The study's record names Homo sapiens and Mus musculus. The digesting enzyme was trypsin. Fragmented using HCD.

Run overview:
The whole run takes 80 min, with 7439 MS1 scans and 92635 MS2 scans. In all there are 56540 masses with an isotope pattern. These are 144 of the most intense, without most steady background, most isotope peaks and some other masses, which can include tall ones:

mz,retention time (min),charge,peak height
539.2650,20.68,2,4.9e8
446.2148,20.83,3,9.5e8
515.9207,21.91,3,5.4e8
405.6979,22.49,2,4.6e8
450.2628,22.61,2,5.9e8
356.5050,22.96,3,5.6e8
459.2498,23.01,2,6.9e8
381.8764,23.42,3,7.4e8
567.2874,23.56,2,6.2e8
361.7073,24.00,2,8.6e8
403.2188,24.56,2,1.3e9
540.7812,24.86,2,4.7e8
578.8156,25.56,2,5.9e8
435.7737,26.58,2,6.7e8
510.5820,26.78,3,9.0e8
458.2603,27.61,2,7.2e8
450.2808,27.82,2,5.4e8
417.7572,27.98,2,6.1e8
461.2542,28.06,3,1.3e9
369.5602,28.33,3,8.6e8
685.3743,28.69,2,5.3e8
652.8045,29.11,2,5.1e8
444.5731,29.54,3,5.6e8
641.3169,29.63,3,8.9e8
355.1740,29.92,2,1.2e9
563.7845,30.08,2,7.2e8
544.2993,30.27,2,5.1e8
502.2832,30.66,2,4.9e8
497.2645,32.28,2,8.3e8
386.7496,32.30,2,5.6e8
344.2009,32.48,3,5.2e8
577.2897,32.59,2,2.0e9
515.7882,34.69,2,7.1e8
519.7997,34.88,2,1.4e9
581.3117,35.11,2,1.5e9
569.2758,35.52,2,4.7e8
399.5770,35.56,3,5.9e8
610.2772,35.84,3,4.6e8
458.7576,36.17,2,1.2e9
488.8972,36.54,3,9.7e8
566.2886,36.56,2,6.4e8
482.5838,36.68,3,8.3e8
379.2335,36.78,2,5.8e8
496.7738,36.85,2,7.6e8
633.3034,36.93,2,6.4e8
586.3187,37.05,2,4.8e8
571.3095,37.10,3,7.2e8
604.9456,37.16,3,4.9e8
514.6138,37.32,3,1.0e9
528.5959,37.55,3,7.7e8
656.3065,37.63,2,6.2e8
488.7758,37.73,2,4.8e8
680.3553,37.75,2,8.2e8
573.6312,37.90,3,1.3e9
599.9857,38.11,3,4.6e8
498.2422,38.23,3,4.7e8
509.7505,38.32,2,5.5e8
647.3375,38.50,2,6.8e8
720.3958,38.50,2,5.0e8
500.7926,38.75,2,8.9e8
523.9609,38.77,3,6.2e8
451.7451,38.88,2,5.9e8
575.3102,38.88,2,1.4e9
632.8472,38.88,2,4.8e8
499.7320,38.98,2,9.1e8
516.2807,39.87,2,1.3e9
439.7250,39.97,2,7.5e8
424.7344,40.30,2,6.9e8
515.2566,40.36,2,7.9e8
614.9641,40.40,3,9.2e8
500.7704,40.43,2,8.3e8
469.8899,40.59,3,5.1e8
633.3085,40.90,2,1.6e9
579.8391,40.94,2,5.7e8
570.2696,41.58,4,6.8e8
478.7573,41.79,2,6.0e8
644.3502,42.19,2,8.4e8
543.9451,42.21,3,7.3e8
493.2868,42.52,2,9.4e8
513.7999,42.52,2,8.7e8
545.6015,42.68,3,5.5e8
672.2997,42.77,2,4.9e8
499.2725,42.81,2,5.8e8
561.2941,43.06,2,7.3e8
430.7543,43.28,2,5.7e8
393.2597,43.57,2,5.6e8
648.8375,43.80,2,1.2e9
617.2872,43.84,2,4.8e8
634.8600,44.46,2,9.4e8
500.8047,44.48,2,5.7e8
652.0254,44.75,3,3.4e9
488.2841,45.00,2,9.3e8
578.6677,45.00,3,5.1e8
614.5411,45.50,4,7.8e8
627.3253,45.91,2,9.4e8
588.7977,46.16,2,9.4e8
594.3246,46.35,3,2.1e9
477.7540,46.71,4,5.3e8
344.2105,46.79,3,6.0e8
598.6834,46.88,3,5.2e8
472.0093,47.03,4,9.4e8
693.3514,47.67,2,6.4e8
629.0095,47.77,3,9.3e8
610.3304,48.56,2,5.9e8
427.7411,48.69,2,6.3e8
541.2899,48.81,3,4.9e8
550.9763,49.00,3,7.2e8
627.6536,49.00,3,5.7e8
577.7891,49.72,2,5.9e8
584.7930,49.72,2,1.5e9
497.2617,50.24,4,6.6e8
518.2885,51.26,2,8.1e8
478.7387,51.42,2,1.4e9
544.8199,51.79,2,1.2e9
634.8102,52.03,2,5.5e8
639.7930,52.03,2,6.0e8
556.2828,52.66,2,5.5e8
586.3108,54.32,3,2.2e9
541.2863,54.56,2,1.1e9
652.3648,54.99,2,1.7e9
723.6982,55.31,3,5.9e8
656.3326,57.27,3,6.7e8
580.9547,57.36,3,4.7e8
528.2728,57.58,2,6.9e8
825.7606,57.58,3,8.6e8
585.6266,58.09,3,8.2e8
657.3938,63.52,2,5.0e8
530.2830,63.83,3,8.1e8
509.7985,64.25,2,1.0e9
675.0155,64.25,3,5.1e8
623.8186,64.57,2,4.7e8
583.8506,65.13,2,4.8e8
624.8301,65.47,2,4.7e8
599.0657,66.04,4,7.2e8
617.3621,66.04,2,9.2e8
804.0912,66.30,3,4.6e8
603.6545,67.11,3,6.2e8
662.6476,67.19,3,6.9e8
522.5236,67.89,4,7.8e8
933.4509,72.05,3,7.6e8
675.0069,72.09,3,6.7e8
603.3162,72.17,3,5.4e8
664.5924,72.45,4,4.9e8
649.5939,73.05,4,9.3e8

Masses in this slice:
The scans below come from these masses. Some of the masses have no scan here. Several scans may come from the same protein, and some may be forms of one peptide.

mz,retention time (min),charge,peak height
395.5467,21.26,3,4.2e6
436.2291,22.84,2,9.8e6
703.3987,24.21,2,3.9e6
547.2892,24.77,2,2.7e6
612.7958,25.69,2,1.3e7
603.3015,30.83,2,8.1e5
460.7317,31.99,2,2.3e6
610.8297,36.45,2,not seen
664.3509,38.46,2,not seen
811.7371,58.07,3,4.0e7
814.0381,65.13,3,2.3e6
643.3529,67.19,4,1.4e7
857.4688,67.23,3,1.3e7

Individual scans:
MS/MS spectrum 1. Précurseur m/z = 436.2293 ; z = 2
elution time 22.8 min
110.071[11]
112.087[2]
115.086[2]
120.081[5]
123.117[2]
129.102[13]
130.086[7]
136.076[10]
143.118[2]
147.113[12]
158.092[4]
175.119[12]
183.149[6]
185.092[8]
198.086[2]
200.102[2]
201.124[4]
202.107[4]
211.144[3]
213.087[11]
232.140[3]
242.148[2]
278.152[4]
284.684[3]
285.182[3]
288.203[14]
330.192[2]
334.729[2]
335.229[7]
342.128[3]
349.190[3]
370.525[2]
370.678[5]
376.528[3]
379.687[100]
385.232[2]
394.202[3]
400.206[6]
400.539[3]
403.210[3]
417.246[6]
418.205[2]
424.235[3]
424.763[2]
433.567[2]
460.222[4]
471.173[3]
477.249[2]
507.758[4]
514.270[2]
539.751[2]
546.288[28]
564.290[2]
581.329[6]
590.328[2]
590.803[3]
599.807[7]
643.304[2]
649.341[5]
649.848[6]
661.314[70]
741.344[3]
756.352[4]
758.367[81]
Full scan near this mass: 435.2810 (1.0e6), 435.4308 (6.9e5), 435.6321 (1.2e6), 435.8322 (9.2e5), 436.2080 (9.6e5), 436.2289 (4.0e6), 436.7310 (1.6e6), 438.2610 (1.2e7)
Candidates:
* IPDEELR	confident
Protein: Endophilin-A1 (Sh3gl2, Q62420) (or a close relative)
Annotated peaks:
112.087	immonium R-NH3
158.092	y1-NH3
175.119	y1
183.149	a2
185.092	internal-PD-CO
211.144	b2
213.087	internal-PD
288.203	y2
342.128	internal-PDE
370.678	y6-H2O++
379.687	y6++
417.246	y3
471.173	internal-PDEE
546.288	y4
643.304	y5-H2O
661.314	y5
741.344	y6-NH3
758.367	y6

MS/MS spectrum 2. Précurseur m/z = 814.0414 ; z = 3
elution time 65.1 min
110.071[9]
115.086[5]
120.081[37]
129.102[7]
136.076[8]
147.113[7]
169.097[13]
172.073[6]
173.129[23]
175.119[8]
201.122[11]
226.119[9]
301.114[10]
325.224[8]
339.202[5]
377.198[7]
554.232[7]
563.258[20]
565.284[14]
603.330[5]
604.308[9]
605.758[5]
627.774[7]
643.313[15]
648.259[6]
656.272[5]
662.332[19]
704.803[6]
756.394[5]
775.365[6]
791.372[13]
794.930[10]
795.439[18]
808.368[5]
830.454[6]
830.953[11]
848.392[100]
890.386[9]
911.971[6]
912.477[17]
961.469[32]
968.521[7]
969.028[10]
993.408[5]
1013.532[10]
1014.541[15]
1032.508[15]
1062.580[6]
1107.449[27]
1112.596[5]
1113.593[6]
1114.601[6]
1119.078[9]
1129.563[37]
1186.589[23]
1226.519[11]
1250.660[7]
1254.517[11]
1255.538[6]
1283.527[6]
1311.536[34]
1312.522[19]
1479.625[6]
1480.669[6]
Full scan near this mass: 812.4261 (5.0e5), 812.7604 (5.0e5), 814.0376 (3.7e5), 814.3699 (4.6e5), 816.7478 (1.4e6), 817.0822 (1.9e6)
Candidates:
* FGRELGDDCNFGPALGEVGEAMR	confident
Protein: Endophilin-A1 (Sh3gl2, Q62420)
Annotated peaks:
120.081	immonium F
169.097	internal-PA
175.119	y1
226.119	internal-GPA
339.202	internal-GPAL
377.198	y3
554.232	b10++
563.258	y5
565.284	y11++
603.330	b5
627.774	b11++
643.313	b6-NH3
656.272	b12++
662.332	y6
704.803	b13++
775.365	b7
791.372	y7
808.368	precursor-NH3+++
848.392	y8
890.386	b8
961.469	y9
993.408	b9
1032.508	y10
1107.449	b10
1129.563	y11
1186.589	y12
1226.519	a11
1254.517	b11
1311.536	b12
1479.625	b14

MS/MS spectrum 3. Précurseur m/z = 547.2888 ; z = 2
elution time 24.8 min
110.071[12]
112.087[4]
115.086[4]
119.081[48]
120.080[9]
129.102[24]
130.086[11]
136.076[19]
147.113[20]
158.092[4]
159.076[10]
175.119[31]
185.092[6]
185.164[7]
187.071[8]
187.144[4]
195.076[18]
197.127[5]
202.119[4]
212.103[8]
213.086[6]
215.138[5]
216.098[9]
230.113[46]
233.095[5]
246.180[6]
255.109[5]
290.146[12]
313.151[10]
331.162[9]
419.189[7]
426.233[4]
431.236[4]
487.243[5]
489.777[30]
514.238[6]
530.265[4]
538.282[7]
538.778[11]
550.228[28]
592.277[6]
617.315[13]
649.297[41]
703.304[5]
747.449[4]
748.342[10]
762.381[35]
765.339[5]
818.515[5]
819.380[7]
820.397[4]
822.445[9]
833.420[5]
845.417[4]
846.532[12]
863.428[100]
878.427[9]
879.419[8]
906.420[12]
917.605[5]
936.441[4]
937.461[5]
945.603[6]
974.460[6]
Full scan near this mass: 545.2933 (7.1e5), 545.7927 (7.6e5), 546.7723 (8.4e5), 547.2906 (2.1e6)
Candidates:
* DRSVLFSNR	fairly confident
Protein: Tetratricopeptide repeat protein 1 (Ttc1, Q91Z38)
Annotated peaks:
112.087	immonium R-NH3
120.080	immonium F
158.092	y1-NH3
175.119	y1
255.109	b2-NH3
489.777	y8++
538.282	precursor-H2O++
538.778	precursor-NH3++
822.445	y7
Further peaks fit a co-eluting peptide: TQTLVMEDR/2 at m/z 546.77, with b2 230.113, y2 290.146, b3 331.162, y3 419.189, y4 550.228, y5 649.297, y6 762.381, y7 863.428

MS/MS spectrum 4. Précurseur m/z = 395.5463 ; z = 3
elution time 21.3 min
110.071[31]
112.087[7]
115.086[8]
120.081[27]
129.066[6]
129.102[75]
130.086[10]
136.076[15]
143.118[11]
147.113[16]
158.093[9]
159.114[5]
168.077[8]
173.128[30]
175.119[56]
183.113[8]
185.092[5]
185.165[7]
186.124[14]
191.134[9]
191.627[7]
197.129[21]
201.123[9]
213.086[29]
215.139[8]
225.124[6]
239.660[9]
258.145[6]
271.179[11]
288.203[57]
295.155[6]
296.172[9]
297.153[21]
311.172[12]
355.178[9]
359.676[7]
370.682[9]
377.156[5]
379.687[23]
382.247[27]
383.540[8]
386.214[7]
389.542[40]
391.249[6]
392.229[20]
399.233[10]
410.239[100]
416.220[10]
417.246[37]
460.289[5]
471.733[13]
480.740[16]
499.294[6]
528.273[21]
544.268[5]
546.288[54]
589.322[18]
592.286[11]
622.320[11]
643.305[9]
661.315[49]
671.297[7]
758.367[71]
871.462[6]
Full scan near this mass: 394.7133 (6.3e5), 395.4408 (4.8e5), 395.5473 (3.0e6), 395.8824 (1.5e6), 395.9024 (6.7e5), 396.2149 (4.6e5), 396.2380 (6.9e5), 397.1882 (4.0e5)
Relative to scan 1, this peptide measures about 313.17 Da heavier. The peaks in common include that scan's y1, y2, y3, y4, y5, y6 and y6++.
Candidates:
* QGKIPDEELR	confident
Protein: Endophilin-A1 (Sh3gl2, Q62420) (or a close relative)
Annotated peaks:
112.087	immonium R-NH3
158.093	a2
168.077	b2-H2O
175.119	y1
185.092	internal-PD-CO
186.124	internal-GK
213.086	internal-PD
271.179	y2-NH3
288.203	y2
296.172	b3-H2O
297.153	b3-NH3
311.172	b6-H2O++
370.682	y6-H2O++
379.687	y6++
389.542	precursor-H2O+++
399.233	y3-H2O
410.239	b4-NH3
417.246	y3
528.273	y4-H2O
546.288	y4
622.320	b6-NH3
643.305	y5-H2O
661.315	y5
758.367	y6

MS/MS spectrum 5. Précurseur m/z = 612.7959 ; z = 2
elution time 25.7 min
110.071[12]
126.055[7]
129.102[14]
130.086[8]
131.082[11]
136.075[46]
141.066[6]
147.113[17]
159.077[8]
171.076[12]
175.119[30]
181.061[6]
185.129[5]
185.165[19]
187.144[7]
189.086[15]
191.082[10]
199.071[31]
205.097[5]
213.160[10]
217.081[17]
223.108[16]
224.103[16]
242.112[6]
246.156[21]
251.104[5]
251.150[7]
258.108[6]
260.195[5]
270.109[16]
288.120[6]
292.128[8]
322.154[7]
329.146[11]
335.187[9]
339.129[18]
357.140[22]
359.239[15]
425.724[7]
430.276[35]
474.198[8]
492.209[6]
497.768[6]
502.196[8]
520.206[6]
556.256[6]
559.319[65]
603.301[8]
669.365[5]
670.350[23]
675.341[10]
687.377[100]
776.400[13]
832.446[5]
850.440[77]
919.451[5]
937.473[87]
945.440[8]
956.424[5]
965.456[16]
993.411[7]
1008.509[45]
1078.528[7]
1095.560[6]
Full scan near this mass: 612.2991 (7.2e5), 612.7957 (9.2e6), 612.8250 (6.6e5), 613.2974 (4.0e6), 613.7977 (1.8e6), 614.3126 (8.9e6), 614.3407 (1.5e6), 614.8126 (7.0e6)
Candidates:
* ESASYQEALAR	confident
Protein: Glial fibrillary acidic protein (Gfap, P03995)
Annotated peaks:
131.082	internal-SA-CO
136.075	immonium Y
141.066	internal-SA-H2O
159.077	internal-SA
175.119	y1
185.129	internal-AL
189.086	a2
199.071	b2-H2O
217.081	b2
223.108	internal-SY-CO
246.156	y2
251.104	internal-SY
258.108	internal-QE
270.109	b3-H2O
288.120	b3
292.128	internal-YQ
329.146	internal-QEA
335.187	y6-H2O++
357.140	b4-H2O
359.239	y3
425.724	y7++
430.276	y4
492.209	internal-YQEA
520.206	b5-H2O
559.319	y5
669.365	y6-H2O
670.350	y6-NH3
687.377	y6
850.440	y7
937.473	y8
1008.509	y9

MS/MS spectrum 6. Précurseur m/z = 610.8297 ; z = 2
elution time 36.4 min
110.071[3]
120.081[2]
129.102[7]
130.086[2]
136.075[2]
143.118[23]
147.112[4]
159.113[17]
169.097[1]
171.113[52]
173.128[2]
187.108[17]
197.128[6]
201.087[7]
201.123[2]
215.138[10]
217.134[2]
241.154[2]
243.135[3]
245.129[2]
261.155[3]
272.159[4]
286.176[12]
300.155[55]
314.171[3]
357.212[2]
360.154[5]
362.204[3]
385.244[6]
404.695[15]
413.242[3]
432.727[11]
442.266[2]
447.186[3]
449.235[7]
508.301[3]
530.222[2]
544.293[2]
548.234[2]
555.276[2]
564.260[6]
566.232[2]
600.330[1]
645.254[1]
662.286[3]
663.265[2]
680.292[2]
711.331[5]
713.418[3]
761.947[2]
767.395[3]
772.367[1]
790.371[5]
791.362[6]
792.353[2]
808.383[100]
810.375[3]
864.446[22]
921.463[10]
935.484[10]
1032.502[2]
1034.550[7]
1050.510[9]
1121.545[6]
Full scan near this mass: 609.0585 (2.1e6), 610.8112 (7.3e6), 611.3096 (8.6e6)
Candidates:
* SVVAPSLEQYK	confident
Protein: Pro-MCH (Pmch, P56942)
Annotated peaks:
129.102	y1-H2O
130.086	y1-NH3
136.075	immonium Y
147.112	y1
159.113	a2
169.097	b2-H2O
187.108	b2
286.176	b3
357.212	b4
432.727	y7++
555.276	internal-PSLEQ
767.395	y6
864.446	y7
935.484	y8
1034.550	y9

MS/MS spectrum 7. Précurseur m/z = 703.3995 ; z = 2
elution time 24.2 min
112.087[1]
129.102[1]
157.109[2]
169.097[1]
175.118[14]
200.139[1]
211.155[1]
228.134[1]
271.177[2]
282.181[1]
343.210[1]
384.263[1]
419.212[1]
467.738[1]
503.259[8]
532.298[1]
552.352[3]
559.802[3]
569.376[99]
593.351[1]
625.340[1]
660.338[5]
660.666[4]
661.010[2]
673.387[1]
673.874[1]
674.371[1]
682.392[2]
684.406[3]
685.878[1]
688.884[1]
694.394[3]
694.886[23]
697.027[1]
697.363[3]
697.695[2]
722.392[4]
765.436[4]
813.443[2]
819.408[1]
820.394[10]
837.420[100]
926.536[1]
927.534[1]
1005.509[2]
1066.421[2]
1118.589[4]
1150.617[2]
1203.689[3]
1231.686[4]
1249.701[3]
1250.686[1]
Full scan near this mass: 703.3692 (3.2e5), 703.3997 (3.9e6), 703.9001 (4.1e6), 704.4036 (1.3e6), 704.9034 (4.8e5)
Candidates:
* RVSHIEDPALIR	confident
Protein: NADH dehydrogenase [ubiquinone] 1 beta subcomplex subunit 4 (Ndufb4, Q9CQC7)
Annotated peaks:
112.087	immonium R-NH3
157.109	y1-H2O
169.097	internal-PA
175.118	y1
271.177	y2-NH3
282.181	internal-PAL
343.210	b3
384.263	y3-NH3
419.212	b7++
467.738	b8++
503.259	b9++
532.298	y9++
552.352	y5-NH3
559.802	b10++
569.376	y5
593.351	b5
625.340	y11++
684.406	y6
694.394	precursor-H2O++
694.886	precursor-NH3++
722.392	b6
813.443	y7
819.408	b7-H2O
820.394	b7-NH3
837.420	b7
926.536	y8
927.534	y8 isotope
1005.509	b9
1118.589	b10
1150.617	y10
1203.689	a11
1231.686	b11
1249.701	y11

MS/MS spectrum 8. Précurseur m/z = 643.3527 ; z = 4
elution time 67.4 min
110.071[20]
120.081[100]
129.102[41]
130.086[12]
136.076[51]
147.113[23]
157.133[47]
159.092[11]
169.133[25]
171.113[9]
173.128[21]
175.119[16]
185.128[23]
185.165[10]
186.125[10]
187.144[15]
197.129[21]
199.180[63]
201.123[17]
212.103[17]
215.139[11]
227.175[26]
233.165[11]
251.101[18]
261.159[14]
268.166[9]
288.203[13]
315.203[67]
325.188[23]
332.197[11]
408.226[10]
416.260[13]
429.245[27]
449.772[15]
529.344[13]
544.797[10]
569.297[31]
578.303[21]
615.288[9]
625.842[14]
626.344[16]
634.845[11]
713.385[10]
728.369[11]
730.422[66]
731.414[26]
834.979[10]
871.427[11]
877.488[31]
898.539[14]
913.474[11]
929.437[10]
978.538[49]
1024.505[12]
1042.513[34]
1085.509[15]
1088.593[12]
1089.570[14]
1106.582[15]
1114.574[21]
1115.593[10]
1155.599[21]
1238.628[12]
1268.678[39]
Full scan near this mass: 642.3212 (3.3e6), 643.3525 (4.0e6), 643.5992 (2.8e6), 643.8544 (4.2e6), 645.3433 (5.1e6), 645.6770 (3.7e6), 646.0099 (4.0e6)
Candidates:
* LLEGEENRITIPVQTFSNLQIR	confident
Protein: Glial fibrillary acidic protein (Gfap, P03995)
Annotated peaks:
120.081	immonium F
169.133	internal-PV-CO
175.119	y1
187.144	internal-IT-CO
197.129	internal-PV
199.180	a2
215.139	internal-IT
227.175	b2
288.203	y2
325.188	internal-PVQ
416.260	y3
529.344	y4
544.797	y9-H2O++
569.297	b10-H2O++
578.303	b10++
625.842	b11-H2O++
626.344	b11-H2O++ isotope
634.845	b11++
713.385	y6-NH3
730.422	y6
877.488	y7
978.538	y8
1088.593	y9-H2O
1089.570	y9-NH3
1106.582	y9
1155.599	b10
1268.678	b11

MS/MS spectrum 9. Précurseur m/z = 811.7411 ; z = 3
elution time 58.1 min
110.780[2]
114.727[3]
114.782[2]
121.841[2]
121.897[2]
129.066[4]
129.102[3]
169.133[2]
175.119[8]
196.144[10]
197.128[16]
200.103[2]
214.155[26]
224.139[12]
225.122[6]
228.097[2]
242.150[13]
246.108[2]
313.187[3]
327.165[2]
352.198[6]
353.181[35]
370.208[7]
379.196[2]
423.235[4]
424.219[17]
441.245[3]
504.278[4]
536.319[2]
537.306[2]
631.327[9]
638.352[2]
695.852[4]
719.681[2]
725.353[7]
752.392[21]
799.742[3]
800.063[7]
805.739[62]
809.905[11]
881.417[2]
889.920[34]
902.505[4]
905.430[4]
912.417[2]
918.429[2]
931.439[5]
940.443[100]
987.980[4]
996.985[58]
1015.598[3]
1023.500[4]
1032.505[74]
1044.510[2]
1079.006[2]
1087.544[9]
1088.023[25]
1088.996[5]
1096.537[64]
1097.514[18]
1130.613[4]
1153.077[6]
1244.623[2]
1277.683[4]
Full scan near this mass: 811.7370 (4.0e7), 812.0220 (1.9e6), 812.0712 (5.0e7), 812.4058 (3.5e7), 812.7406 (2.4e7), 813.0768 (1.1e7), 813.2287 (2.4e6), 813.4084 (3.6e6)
Candidates:
* QLQALTC(cam)DLESLRGTNESLER	confident
Protein: Glial fibrillary acidic protein (Gfap, P03995)
Annotated peaks:
175.119	y1
200.103	internal-QA
214.155	a2
224.139	b2-H2O
225.122	b2-NH3
242.150	b2
313.187	internal-LQA
352.198	b3-H2O
353.181	b3-NH3
370.208	b3
423.235	b4-H2O
424.219	b4-NH3
441.245	b4
504.278	y4
536.319	b5-H2O
537.306	b5-NH3
631.327	y11++
638.352	b6-NH3
695.852	y12++
752.392	y13++
805.739	precursor-H2O+++
809.905	y14++
889.920	y15++
905.430	y8
912.417	b8-H2O
931.439	y16-H2O++
940.443	y16++
987.980	y17-H2O++
996.985	y17++
1023.500	y18-H2O++
1032.505	y18++
1044.510	y9-NH3
1088.023	y19-NH3++
1096.537	y19++
1153.077	y20++
1244.623	y11-NH3

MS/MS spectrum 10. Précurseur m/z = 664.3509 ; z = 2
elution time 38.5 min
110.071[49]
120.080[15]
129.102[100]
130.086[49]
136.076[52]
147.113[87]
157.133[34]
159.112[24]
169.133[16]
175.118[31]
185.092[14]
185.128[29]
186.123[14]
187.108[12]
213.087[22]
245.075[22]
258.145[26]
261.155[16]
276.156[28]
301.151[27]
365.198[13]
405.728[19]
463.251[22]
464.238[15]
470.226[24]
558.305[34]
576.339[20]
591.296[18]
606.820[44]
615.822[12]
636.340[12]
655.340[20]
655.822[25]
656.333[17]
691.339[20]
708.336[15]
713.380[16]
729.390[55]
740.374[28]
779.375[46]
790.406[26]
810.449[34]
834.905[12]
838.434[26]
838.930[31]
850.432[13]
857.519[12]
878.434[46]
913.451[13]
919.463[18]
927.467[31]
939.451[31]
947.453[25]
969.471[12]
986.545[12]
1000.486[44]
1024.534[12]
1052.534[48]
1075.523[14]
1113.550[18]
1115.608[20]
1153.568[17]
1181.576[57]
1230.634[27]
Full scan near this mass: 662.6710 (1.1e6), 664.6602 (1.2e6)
Candidates:
* PDEELRQALEK	fairly confident
Protein: Endophilin-A1 (Sh3gl2, Q62420) (or a close relative)
Annotated peaks:
129.102	y1-H2O
130.086	y1-NH3
147.113	y1
185.092	a2
213.087	b2
258.145	y2-H2O
276.156	y2
470.226	b8++
558.305	y9++
591.296	b10++
606.820	y10-H2O++
615.822	y10++
655.340	precursor-H2O++
655.822	precursor-NH3++
857.519	y7
939.451	b8
1024.534	a9
1052.534	b9
1115.608	y9
1181.576	b10
1230.634	y10

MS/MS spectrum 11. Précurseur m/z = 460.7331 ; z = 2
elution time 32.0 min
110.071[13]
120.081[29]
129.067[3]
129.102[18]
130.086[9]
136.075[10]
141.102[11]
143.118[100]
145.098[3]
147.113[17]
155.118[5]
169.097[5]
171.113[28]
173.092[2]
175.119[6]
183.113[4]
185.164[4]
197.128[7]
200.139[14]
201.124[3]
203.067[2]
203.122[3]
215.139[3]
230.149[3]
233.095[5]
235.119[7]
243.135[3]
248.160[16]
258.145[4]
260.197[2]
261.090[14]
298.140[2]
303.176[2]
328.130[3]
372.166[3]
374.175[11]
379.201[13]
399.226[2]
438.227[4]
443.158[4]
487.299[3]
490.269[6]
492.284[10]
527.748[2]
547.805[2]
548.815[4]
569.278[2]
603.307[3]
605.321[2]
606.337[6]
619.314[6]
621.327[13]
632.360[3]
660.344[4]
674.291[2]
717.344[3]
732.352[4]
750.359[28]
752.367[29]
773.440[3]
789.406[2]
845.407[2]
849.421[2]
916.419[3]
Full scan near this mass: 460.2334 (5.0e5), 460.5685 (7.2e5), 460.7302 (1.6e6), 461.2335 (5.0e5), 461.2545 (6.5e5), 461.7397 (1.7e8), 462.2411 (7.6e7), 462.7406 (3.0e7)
Candidates:
* AVMEIM(ox)T(-h2o)K	leaning
* AVME(-h2o)IM(ox)TK	doubtful
Protein: Endophilin-A1 (Sh3gl2, Q62420), if the peptide is right
Annotated peaks, taking the likeliest candidate:
129.102	y1-H2O
130.086	y1-NH3
143.118	a2
147.113	y1
171.113	b2
230.149	y2
374.175	internal-MEI
490.269	y4
619.314	y5
750.359	y6
849.421	y7

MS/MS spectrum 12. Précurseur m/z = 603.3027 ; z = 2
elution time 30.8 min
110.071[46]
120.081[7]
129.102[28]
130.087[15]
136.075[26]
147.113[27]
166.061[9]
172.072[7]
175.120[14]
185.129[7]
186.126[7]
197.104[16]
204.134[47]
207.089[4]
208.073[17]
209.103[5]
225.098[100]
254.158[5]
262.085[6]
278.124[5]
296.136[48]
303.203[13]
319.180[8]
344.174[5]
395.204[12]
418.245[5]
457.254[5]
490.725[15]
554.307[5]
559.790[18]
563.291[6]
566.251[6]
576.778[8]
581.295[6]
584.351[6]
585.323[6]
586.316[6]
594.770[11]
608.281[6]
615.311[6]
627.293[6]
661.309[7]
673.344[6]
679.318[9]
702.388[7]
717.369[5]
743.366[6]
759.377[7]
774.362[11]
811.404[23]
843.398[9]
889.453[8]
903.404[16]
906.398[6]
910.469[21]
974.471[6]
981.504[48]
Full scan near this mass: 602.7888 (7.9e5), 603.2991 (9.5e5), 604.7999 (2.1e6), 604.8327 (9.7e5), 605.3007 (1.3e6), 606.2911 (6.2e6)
Candidates:
* SHAVTMFEVGK	confident
Protein: Protein FAM91A1 (Fam91a1, Q3UVG3)
Annotated peaks:
110.071	immonium H
120.081	immonium F
129.102	y1-H2O
130.087	y1-NH3
147.113	y1
197.104	a2
204.134	y2
207.089	b2-H2O
209.103	internal-HA
225.098	b2
278.124	b3-H2O
296.136	b3
303.203	y3
395.204	b4
559.790	y10++
627.293	b6
774.362	b7
811.404	y7
903.404	b8
910.469	y8
981.504	y9

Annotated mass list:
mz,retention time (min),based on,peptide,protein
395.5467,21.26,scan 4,QGKIPDEELR,Sh3gl2 (or a close relative)
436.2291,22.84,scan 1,IPDEELR,Sh3gl2 (or a close relative)
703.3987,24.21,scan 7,RVSHIEDPALIR,Ndufb4
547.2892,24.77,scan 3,DRSVLFSNR,Ttc1
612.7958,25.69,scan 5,ESASYQEALAR,Gfap
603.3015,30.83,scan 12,SHAVTMFEVGK,Fam91a1
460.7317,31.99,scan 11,AVMEIM(ox)T(-h2o)K (uncertain),"Sh3gl2, if the peptide is right"
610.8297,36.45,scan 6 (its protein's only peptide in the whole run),SVVAPSLEQYK,Pmch (rests on one peptide)
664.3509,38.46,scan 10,PDEELRQALEK,Sh3gl2 (or a close relative)
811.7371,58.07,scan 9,QLQALTC(cam)DLESLRGTNESLER,Gfap
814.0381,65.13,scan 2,FGRELGDDCNFGPALGEVGEAMR,Sh3gl2
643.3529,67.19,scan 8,LLEGEENRITIPVQTFSNLQIR,Gfap
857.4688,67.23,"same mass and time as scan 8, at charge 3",LLEGEENRITIPVQTFSNLQIR,Gfap

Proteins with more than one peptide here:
- Scans 1, 2, 4 and 10: 4 peptides of Endophilin-A1 (Sh3gl2, Q62420). These scans cover residues 100-122 and 175-189 of its 352 residues. 3 of the peptides could also come from a close relative. Scan 11 may belong here too.
- Scans 5, 8 and 9: 3 peptides of Glial fibrillary acidic protein (Gfap, P03995). These scans cover residues 285-305, 317-327 and 366-387 of its 430 residues.